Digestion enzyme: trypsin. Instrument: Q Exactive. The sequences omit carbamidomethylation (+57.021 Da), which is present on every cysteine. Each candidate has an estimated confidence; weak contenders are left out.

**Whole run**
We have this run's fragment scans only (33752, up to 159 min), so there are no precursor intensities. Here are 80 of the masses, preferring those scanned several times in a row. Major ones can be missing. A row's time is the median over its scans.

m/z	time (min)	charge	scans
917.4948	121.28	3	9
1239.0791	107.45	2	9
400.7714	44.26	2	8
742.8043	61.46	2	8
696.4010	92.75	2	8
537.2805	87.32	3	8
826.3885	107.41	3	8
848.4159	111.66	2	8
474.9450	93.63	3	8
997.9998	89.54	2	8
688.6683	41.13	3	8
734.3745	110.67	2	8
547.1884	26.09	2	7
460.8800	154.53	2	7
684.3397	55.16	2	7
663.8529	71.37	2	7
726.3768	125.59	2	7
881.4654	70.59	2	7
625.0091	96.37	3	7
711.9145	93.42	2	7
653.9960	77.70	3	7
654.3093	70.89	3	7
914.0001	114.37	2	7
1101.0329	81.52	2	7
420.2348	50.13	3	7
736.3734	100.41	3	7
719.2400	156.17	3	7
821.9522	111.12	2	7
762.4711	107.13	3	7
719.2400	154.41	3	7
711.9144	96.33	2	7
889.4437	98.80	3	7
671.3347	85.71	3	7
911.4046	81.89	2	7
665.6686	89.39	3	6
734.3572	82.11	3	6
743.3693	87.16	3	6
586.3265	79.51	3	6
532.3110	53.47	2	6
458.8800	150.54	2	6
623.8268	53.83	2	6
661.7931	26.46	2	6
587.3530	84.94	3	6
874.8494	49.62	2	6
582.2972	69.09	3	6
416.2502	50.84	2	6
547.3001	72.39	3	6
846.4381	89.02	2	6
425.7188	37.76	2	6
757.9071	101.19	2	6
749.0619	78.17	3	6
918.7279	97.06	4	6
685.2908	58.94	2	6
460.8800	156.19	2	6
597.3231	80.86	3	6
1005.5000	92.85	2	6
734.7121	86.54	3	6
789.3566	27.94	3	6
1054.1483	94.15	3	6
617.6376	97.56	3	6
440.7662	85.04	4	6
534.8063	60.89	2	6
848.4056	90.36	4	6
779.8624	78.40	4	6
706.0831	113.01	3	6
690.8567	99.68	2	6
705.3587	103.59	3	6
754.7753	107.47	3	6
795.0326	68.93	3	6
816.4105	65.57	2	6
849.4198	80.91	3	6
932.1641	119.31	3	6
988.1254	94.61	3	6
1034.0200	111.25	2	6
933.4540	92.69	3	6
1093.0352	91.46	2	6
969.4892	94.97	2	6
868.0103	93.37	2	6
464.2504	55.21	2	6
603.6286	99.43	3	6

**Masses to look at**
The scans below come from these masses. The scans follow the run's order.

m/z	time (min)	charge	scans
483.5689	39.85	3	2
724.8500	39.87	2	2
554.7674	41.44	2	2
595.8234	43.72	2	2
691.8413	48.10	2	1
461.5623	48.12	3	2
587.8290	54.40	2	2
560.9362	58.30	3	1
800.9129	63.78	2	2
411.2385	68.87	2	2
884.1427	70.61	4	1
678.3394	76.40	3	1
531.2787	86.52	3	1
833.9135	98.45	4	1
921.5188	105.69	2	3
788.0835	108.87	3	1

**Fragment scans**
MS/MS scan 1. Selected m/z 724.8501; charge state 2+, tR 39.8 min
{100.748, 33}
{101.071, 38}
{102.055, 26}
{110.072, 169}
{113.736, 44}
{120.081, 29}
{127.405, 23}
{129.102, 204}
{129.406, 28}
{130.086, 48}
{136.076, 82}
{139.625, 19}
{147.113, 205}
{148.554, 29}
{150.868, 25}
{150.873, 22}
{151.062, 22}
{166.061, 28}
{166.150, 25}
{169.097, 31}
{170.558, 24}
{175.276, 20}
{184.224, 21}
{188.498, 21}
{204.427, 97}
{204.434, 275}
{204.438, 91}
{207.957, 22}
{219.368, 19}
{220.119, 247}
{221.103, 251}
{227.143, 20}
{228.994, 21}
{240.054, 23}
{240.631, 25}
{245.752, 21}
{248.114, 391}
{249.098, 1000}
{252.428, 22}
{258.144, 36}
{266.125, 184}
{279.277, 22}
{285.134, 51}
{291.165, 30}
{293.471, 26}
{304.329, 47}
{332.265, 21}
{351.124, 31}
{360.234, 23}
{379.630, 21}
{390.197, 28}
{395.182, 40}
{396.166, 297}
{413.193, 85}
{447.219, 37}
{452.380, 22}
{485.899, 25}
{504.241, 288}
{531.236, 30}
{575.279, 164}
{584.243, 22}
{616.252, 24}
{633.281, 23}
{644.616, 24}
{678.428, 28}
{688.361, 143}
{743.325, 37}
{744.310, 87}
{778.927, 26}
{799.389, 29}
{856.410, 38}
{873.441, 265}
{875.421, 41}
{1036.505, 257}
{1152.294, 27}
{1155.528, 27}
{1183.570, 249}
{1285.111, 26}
Proposed peptide: QHFYGQLAGGNEK
Chance of being right: 0.99
Other candidates: nothing close
Assignments: b(2)-NH3 (249.098), b(2)-H2O (248.114), b(3)-NH3 (396.166), y(5) (504.241), y(9) (873.441), y(10) (1036.505), y(11) (1183.570), y(1) (147.113), y(1)-H2O (129.102), b(2) (266.125), H immonium (110.072), y(6) (575.279), y(7) (688.361), b(6)-NH3 (744.310), b(3) (413.193), Y immonium (136.076), int HF (285.134), y(1)-NH3 (130.086), b(3)-H2O (395.182), a(1) (101.071), b(7)-H2O (856.410), y(4) (447.219), b(6)-H2O (743.325), y(2)-H2O (258.144), F immonium (120.081), y(8)-NH3 (799.389), y(3) (390.197), b(11)-H2O (1155.528), E immonium (102.055), b(5)-NH3 (616.252), b(5) (633.281)

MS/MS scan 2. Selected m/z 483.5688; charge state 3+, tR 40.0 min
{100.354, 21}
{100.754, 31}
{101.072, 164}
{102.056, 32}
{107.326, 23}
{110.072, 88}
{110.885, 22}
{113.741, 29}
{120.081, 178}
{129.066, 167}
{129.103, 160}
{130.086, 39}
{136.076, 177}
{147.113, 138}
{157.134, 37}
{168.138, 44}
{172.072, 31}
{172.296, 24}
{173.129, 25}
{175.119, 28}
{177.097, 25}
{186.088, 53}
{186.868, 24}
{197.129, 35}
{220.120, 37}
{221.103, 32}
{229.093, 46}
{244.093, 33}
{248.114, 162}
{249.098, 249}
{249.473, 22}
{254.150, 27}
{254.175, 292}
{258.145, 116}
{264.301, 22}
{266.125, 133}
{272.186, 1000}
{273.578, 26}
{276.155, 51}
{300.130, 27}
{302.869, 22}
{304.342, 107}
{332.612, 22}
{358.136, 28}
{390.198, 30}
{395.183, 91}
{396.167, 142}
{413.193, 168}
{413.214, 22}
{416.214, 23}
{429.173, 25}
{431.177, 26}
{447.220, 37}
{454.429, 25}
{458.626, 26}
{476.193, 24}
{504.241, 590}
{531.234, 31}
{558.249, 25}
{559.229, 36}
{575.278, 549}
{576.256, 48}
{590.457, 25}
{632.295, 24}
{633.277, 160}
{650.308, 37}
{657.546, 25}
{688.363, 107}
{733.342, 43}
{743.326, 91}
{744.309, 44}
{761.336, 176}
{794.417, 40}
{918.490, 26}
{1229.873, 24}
The same neutral mass as scan 1, in a different charge state and at about the same time. Recurring here: that scan's b(3), b(5), y(1), y(3), y(4), y(5), y(6) and y(7).
Proposed peptide: QHFYGQLAGGNEK
Chance of being right: 0.99
Other candidates: nothing close
Assignments: y(5) (504.241), y(6) (575.278), b(2)-NH3 (249.098), F immonium (120.081), Y immonium (136.076), b(6) (761.336), b(3) (413.193), int AG (129.066), a(1) (101.072), b(2)-H2O (248.114), y(1)-H2O (129.103), b(5) (633.277), b(3)-NH3 (396.167), y(1) (147.113), b(2) (266.125), y(2)-H2O (258.145), y(7) (688.363), b(6)-H2O (743.326), b(3)-H2O (395.183), H immonium (110.072), int GQ (186.088), y(2) (276.155), b(4) (576.256), int GGN (229.093), b(6)-NH3 (744.309), a(6) (733.342), y(1)-NH3 (130.086), y(4) (447.220), b(4)-NH3 (559.229), int NE (244.093), E immonium (102.056), int GN (172.072), y(3) (390.198), int GGNE (358.136), int AGGN (300.130), b(4)-H2O (558.249)

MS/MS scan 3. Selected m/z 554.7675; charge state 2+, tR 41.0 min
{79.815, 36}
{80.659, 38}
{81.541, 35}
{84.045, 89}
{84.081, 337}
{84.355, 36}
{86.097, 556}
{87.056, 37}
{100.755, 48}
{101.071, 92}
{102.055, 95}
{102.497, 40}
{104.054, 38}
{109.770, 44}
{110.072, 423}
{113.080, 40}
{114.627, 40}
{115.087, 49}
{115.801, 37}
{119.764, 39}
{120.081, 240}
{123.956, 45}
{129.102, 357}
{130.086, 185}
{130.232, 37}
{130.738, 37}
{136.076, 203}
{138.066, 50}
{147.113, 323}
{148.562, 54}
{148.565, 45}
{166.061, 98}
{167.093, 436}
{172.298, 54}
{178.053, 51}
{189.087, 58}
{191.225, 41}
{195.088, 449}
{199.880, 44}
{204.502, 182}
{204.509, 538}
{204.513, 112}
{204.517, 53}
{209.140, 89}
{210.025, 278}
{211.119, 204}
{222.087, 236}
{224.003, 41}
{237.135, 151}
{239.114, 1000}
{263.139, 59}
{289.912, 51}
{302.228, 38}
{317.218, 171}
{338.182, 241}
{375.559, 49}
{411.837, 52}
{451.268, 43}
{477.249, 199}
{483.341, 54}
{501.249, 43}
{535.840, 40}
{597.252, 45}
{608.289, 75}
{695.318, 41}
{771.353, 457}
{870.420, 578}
Proposed peptide: THVYMCGLK
Chance of being right: 0.99
Other candidates: nothing close
Assignments: b(2) (239.114), y(7) (870.420), L/I immonium (86.097), y(6) (771.353), H immonium (110.072), y(1)-H2O (129.102), K-NH3 immonium (84.081), y(1) (147.113), b(3) (338.182), a(2) (211.119), Y immonium (136.076), y(4) (477.249), y(1)-NH3 (130.086), y(3) (317.218), int HV (237.135), int HV-CO (209.140), y(5) (608.289), int VY (263.139), b(4) (501.249), M immonium (104.054)

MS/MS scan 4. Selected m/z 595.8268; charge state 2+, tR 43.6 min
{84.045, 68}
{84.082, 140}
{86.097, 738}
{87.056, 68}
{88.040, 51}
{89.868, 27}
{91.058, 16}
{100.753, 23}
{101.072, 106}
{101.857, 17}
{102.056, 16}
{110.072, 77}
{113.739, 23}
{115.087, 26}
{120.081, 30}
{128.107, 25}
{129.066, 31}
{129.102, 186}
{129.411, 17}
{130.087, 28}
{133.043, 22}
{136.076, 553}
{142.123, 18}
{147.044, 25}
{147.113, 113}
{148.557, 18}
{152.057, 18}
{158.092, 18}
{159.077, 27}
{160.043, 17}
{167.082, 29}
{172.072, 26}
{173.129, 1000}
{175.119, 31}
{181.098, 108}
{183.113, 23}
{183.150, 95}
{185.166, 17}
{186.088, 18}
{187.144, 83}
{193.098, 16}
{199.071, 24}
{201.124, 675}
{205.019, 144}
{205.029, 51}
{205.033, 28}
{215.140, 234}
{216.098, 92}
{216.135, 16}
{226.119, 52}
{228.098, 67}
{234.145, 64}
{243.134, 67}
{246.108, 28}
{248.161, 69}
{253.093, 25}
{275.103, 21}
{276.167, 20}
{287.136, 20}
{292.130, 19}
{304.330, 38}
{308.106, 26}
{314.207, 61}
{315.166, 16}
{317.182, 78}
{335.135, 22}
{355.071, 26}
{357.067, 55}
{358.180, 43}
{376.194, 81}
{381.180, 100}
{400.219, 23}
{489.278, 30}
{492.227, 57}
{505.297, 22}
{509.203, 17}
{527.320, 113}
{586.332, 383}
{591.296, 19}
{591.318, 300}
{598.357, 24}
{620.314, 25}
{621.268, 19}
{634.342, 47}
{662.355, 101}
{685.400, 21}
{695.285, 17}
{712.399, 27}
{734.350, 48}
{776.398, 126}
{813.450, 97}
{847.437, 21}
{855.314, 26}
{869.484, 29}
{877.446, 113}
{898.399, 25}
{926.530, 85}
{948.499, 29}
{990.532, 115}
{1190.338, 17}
Proposed peptide: TVLTNAPIM[Oxidation]SK
Chance of being right: 0.99
Other candidates: nothing close
Assignments: a(2) (173.129), L/I immonium (86.097), b(2) (201.124), y(5) (591.318), int LT (215.140), y(1)-H2O (129.102), K-NH3 immonium (84.082), y(7) (776.398), y(9) (990.532), y(1) (147.113), y(8) (877.446), y(5)-CH4SO (527.320), y(6) (662.355), y(3) (381.180), y(8)-CH4SO (813.450), int TN (216.098), y(9)-CH4SO (926.530), int LT-CO (187.144), y(3)-CH4SO (317.182), N immonium (87.056), y(2) (234.145), b(3) (314.207), int PIM[Oxidation] (358.180), y(1)-NH3 (130.087), y(7)-CH4SO (712.399), y(6)-CH4SO (598.357), int LTNA (400.219), b(2)-H2O (183.113), int TNA (287.136), int NA (186.088), int NA-CO (158.092), y(2)-H2O (216.135)

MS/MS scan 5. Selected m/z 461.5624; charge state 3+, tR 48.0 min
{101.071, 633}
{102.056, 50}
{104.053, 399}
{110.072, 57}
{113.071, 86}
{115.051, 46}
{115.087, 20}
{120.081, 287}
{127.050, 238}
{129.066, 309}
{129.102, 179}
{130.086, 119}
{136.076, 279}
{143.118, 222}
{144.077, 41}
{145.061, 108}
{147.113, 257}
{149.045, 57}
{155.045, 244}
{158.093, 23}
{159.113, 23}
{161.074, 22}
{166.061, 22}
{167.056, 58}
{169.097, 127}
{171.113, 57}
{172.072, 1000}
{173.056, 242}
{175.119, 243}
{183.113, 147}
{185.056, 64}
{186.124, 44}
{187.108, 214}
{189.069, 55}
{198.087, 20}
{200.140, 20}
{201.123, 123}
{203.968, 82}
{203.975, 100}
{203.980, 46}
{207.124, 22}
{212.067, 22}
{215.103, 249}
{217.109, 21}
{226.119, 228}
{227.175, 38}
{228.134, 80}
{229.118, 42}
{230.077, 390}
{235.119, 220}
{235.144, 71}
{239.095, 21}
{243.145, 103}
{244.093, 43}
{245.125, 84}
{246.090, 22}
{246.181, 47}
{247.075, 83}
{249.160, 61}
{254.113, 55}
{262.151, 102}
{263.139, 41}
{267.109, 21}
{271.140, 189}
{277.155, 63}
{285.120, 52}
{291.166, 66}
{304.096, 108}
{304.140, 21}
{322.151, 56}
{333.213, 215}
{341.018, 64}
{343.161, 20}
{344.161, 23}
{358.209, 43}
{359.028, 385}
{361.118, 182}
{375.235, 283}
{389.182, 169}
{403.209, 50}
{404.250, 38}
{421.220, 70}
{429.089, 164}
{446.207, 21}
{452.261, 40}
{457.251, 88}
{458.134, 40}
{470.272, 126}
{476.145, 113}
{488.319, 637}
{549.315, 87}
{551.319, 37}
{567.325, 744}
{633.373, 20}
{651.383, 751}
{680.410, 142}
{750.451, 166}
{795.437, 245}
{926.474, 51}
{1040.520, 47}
Proposed peptide: GAVDGGMDIPHSVK
Chance of being right: 0.99
Other candidates: nothing close
Assignments: y(5) (567.325), a(2) (101.071), M immonium (104.053), int DGG (230.077), b(2) (129.066), y(1) (147.113), y(7) (795.437), y(3) (333.213), int DGGM (361.118), y(1)-H2O (129.102), y(6) (680.410), y(4) (470.272), y(1)-NH3 (130.086), int GMD (304.096), y(5)-H2O (549.315), b(3) (228.134), int PHSV (421.220), H immonium (110.072), int PHS (322.151), y(8) (926.474), y(10) (1040.520), y(2) (246.181), y(4)-H2O (452.261), int GGM (246.090), int PHS-H2O (304.140), a(3) (200.140), b(4) (343.161)

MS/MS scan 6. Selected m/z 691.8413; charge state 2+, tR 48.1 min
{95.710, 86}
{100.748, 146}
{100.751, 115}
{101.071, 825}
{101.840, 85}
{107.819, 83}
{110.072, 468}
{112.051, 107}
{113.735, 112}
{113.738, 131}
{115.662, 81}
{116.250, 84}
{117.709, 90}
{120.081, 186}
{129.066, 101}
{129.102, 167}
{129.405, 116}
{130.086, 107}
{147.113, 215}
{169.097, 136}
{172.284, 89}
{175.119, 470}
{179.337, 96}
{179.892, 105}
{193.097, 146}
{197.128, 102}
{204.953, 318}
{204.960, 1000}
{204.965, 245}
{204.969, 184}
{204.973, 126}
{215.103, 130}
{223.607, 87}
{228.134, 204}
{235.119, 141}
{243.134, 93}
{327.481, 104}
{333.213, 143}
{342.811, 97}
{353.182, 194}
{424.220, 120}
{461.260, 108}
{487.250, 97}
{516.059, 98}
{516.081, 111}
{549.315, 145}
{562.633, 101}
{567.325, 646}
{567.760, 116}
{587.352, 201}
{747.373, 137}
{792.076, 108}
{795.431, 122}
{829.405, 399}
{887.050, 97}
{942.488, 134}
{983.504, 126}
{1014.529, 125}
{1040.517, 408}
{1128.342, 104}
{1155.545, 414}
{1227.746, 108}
The same neutral mass as scan 5, at another charge and at about the same time. Shared peaks include that scan's b(2), b(3), y(1), y(3), y(5), y(7) and y(10).
Proposed peptide: GAVDGGMDIPHSVK
Chance of being right: 0.99
Other candidates: nothing close
Assignments: a(2) (101.071), y(5) (567.325), H immonium (110.072), y(11) (1155.545), y(10) (1040.517), y(1) (147.113), b(3) (228.134), y(1)-H2O (129.102), y(5)-H2O (549.315), y(3) (333.213), y(9) (983.504), y(7) (795.431), y(1)-NH3 (130.086), b(2) (129.066)

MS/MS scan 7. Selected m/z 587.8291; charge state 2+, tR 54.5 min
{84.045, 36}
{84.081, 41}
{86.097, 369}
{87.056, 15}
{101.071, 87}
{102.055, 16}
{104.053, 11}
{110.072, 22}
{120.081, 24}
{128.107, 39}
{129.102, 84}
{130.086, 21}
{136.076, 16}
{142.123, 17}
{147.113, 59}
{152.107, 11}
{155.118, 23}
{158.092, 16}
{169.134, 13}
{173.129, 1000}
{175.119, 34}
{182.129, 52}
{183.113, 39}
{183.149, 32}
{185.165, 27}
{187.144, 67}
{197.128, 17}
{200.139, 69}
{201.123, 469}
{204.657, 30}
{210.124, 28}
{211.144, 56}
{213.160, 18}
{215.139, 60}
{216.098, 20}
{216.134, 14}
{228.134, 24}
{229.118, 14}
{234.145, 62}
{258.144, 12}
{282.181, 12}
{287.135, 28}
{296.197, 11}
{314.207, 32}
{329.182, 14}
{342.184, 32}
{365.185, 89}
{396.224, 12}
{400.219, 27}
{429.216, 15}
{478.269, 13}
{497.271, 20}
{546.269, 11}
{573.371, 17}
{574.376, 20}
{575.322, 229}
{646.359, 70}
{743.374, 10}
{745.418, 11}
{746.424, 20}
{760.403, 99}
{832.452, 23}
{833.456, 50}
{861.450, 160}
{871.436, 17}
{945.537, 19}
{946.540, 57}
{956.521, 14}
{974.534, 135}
Relative to scan 4, the neutral mass is about 16.00 Da lighter. Shared peaks include that scan's b(2), b(3), y(1) and y(2). Shifted by that mass: that scan's y(3) to 365.185, y(5) to 575.322, y(6) to 646.359, y(7) to 760.403, y(8) to 861.450.
Proposed peptide: TVLTNAPIMSK
Chance of being right: 0.99
Other candidates: nothing close
Assignments: a(2) (173.129), b(2) (201.123), L/I immonium (86.097), y(5) (575.322), y(8) (861.450), y(9) (974.534), y(7) (760.403), y(3) (365.185), y(1)-H2O (129.102), y(6) (646.359), int LT-CO (187.144), y(2) (234.145), int LT (215.139), y(1) (147.113), int PI (211.144), K-NH3 immonium (84.081), b(2)-H2O (183.113), int PIM (342.184), b(3) (314.207), int PI-CO (183.149), int TNA (287.135), int LTNA (400.219), int VL-CO (185.165), y(1)-NH3 (130.086), int TN (216.098), int VL (213.160), int LT-H2O (197.128), int PIMS (429.216), N immonium (87.056), y(2)-H2O (216.134), int LTN (329.182), y(9)-H2O (956.521), y(4) (478.269), int API (282.181), int NAPI (396.224), M immonium (104.053), b(3)-H2O (296.197), y(7)-NH3 (743.374)

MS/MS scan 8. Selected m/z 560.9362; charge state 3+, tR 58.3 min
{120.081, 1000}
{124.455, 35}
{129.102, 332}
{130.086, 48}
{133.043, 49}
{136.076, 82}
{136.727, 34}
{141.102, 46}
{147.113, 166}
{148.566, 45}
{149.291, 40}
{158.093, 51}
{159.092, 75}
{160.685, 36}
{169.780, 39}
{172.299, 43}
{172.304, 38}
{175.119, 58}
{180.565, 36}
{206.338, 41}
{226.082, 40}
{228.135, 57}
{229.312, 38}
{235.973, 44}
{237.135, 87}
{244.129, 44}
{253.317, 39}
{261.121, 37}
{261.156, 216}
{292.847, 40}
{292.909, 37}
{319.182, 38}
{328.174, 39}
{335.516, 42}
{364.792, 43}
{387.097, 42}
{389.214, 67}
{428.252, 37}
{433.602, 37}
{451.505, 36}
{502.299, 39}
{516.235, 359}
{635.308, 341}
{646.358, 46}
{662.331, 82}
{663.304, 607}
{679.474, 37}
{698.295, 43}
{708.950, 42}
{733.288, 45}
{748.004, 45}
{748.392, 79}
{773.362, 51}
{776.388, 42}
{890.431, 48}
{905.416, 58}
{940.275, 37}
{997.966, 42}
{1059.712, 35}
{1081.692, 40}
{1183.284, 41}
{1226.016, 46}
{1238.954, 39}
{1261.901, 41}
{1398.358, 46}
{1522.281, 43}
Proposed peptide: RGNMGFLNECLQNK
Chance of being right: 0.99
Other candidates: nothing close
Assignments: F immonium (120.081), b(6) (663.304), b(5) (516.235), a(6) (635.308), y(1)-H2O (129.102), y(2) (261.156), y(1) (147.113), y(5) (662.331), a(7) (748.392), y(3) (389.214), y(7) (905.416), int LN (228.135), y(6)-H2O (773.362), C(cam) immonium (133.043), b(8) (890.431), y(1)-NH3 (130.086), y(2)-NH3 (244.129), b(7) (776.388), y(4) (502.299), b(3) (328.174)

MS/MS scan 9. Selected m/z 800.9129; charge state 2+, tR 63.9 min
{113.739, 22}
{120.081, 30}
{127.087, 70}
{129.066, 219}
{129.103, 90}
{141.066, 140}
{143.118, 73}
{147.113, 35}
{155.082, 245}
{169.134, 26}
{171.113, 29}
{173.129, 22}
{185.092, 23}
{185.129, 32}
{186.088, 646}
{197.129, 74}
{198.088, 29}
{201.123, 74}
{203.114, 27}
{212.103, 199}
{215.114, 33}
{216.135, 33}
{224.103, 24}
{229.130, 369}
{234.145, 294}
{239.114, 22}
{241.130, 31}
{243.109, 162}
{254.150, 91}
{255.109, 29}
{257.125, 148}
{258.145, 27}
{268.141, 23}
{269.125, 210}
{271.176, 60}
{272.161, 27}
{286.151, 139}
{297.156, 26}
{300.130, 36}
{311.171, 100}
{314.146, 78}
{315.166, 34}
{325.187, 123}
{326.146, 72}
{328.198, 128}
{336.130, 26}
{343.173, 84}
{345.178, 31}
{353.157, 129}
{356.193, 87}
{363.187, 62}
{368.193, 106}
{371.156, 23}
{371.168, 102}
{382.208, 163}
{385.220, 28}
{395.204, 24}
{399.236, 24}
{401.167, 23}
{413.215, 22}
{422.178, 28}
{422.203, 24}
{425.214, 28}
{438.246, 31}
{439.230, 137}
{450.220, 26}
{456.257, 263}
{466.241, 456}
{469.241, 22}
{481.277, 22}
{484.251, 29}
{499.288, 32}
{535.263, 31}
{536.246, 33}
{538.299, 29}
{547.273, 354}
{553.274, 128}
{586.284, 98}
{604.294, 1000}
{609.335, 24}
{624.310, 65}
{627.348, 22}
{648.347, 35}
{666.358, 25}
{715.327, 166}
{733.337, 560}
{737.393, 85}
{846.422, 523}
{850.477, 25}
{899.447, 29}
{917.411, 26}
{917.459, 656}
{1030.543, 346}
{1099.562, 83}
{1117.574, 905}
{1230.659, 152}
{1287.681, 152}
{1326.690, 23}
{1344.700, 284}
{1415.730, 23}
Proposed peptide: GAGAGGLSLAIEGPSESK
Chance of being right: 0.99
Other candidates: nothing close
Assignments: y(6) (604.294), y(11) (1117.574), y(9) (917.459), b(3) (186.088), y(7) (733.337), y(8) (846.422), b(7)-H2O (466.241), a(4) (229.130), y(5) (547.273), y(10) (1030.543), y(2) (234.145), y(14) (1344.700), a(7) (456.257), int GP (155.082), b(2) (129.066), y(7)-H2O (715.327), int GAGG (243.109), y(13) (1287.681), y(12) (1230.659), b(4) (257.125), a(5) (286.151), b(6)-H2O (353.157), b(8)-H2O (553.274), b(6) (371.168), y(6)-H2O (586.284), int SLA-H2O (254.150), y(1)-H2O (129.103), b(10)-H2O (737.393), a(6) (343.173), y(11)-H2O (1099.562), b(5) (314.146), int LS (201.123), int GL-CO (143.118), int GP-CO (127.087), y(3) (363.187), y(1) (147.113), int GGLS (315.166), y(2)-H2O (216.135), int LA (185.129), y(3)-H2O (345.178), b(7) (484.251), y(9)-H2O (899.447), int GL (171.113), int SLA (272.161), int GLS (258.145), y(4) (450.220), b(9)-H2O (666.358), b(11)-H2O (850.477), y(14)-H2O (1326.690), int PS (185.092), int EGPS (371.156), y(15) (1415.730), int PSES (401.167), int LS-CO (173.129), b(4)-H2O (239.114)

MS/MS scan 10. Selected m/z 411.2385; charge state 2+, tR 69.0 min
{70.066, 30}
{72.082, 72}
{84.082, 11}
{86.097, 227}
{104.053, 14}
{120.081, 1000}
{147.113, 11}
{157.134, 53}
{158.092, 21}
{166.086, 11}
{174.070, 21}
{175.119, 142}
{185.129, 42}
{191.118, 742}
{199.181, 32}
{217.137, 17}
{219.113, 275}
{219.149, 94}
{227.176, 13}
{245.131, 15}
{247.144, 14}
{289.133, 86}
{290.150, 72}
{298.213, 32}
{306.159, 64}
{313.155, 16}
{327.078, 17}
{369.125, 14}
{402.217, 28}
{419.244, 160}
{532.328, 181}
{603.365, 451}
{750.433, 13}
Proposed peptide: AFALIMR
Chance of being right: 0.98
Other candidates: nothing close
Assignments: F immonium (120.081), a(2) (191.118), y(5) (603.365), b(2) (219.113), L/I immonium (86.097), y(4) (532.328), y(3) (419.244), y(1) (175.119), y(2)-NH3 (289.133), b(3) (290.150), y(2) (306.159), int AL-CO (157.134), int AL (185.129), int LI-CO (199.181), int ALI (298.213), y(3)-NH3 (402.217), y(1)-NH3 (158.092), int IM-CO (217.137), int IM (245.131), M immonium (104.053), int LI (227.176), y(6) (750.433)

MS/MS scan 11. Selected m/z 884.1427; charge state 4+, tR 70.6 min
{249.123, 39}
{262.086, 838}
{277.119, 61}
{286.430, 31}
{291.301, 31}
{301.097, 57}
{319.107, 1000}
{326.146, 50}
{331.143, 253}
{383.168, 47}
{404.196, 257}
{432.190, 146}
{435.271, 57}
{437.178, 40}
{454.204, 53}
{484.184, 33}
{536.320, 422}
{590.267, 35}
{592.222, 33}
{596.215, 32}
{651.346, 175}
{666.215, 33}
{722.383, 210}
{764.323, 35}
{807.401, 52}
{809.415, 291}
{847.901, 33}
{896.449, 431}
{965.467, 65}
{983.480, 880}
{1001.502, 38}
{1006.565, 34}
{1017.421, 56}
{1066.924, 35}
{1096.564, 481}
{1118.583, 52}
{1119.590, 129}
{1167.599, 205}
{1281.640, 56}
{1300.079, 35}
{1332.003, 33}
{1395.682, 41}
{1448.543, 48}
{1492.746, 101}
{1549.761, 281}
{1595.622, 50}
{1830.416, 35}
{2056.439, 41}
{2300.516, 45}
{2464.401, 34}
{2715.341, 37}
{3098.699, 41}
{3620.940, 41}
Proposed peptide: TCGLCGTYNHNSNDDFKGPNNALSSSADTFLR
Chance of being right: 0.75
Other candidates: nothing close
Assignments: b(3) (319.107), y(9) (983.480), b(2) (262.086), y(10) (1096.564), y(8) (896.449), y(4) (536.320), y(7) (809.415), y(15) (1549.761), a(4) (404.196), int CGL (331.143), y(6) (722.383), y(11) (1167.599), y(5) (651.346), b(4) (432.190), y(14) (1492.746), y(9)-H2O (965.467), y(3) (435.271), b(3)-H2O (301.097), y(12) (1281.640), int PNN (326.146), int GPNN (383.168), y(13) (1395.682), int TF (249.123), b(5) (592.222)

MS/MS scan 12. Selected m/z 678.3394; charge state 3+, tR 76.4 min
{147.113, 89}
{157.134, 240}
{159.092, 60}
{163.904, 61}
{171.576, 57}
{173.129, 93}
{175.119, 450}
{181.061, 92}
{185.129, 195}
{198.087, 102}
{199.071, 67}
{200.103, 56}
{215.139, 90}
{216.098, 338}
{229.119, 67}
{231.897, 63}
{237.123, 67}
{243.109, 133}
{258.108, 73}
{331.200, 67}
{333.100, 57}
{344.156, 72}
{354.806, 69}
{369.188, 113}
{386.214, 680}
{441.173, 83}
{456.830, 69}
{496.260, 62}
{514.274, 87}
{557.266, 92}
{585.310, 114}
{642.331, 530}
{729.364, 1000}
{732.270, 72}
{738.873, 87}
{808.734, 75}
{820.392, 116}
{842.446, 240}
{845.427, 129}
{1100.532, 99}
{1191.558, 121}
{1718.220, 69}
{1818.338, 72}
Proposed peptide: none found

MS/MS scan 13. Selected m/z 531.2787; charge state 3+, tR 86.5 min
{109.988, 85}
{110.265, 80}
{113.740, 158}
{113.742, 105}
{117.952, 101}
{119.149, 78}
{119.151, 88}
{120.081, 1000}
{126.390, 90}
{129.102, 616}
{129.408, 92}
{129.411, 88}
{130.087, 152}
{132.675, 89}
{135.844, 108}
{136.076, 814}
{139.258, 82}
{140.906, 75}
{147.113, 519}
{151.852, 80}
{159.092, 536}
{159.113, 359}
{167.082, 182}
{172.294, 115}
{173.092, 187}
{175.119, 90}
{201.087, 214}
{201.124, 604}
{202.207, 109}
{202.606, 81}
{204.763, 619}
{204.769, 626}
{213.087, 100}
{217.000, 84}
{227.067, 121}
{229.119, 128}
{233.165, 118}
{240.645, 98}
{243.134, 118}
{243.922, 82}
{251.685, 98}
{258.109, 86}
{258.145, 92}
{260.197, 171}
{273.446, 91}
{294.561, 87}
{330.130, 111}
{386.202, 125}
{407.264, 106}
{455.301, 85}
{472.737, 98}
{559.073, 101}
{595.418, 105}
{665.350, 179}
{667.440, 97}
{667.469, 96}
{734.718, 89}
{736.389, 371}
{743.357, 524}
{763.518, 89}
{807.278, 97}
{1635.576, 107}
Proposed peptide: KQ[Deamidated]QIEDIAEEFLK
Chance of being right: 0.90
Other candidates: KQQ[Deamidated]IEDIAEEFLK, probability 0.05
The site of the modification is ambiguous.
Assignments, taking the likeliest candidate: F immonium (120.081), y(1)-H2O (129.102), b(6) (743.357), y(1) (147.113), y(6) (736.389), y(5) (665.350), y(2) (260.197), y(1)-NH3 (130.087), b(3) (386.202), int AEE (330.130), y(3) (407.264), b(2) (258.145)

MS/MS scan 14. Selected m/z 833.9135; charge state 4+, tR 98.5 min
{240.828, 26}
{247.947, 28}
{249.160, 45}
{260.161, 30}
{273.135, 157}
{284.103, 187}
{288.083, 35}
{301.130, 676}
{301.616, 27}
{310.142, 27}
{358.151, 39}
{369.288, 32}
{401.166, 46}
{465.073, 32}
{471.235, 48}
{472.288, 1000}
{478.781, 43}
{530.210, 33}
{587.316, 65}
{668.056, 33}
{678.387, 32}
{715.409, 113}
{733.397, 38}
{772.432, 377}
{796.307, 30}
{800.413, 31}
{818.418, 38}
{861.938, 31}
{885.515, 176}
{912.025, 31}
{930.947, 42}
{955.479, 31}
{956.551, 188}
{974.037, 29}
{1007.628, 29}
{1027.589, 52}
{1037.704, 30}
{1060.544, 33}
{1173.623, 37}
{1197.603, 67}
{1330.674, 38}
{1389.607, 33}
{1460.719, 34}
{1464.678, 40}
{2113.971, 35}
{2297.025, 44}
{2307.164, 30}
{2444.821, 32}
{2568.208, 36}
Proposed peptide: YHGLLFSHLEYIGDDLEGDMAAIGKDPVTR
Chance of being right: 0.90
Other candidates: nothing close
Assignments: y(4) (472.288), b(2) (301.130), y(7) (772.432), y(9) (956.551), y(8) (885.515), a(2) (273.135), y(6) (715.409), b(10) (1197.603), y(5) (587.316), y(10) (1027.589), b(4) (471.235), int IGDD (401.166), y(9) 2+ (478.781), b(3) (358.151), y(13) (1330.674), b(7) (818.418), int GDD (288.083), b(8) (955.479), b(7)-H2O (800.413)

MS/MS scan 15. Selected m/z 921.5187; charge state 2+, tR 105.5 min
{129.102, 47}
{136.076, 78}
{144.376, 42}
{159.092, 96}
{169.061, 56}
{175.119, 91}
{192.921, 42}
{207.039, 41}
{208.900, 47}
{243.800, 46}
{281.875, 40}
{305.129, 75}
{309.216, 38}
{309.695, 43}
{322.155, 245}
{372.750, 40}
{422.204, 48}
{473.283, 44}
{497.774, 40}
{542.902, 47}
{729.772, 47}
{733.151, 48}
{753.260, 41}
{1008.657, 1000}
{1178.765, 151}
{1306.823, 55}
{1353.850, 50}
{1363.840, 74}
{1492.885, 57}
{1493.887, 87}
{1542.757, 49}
Proposed peptide: unidentified

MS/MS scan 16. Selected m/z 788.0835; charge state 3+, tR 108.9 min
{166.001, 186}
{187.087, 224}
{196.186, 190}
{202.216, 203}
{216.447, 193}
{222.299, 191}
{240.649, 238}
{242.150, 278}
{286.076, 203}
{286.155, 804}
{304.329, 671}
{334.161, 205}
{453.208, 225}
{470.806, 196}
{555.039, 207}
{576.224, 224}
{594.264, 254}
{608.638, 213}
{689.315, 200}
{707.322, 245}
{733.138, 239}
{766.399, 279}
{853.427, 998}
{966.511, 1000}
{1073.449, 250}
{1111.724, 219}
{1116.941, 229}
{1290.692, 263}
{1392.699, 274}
Proposed peptide: VWLQDIYGPPNIISVEDYLK
Chance of being right: 0.90
Other candidates: nothing close
Assignments: y(8) (966.511), y(7) (853.427), b(2) (286.155), y(6) (766.399), y(11) (1290.692)

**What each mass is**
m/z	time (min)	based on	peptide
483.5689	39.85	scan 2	QHFYGQLAGGNEK
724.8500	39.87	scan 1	QHFYGQLAGGNEK
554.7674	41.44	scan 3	THVYMCGLK
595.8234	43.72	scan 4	TVLTNAPIM[Oxidation]SK
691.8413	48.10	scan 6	GAVDGGMDIPHSVK
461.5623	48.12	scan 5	GAVDGGMDIPHSVK
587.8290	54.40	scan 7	TVLTNAPIMSK
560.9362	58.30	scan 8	RGNMGFLNECLQNK
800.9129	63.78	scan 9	GAGAGGLSLAIEGPSESK
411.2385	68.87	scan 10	AFALIMR
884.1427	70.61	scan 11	TCGLCGTYNHNSNDDFKGPNNALSSSADTFLR (uncertain)
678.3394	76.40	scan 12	unassigned
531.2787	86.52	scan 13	KQ[Deamidated]QIEDIAEEFLK (site uncertain)
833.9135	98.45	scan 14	YHGLLFSHLEYIGDDLEGDMAAIGKDPVTR
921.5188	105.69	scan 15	unassigned
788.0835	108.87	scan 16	VWLQDIYGPPNIISVEDYLK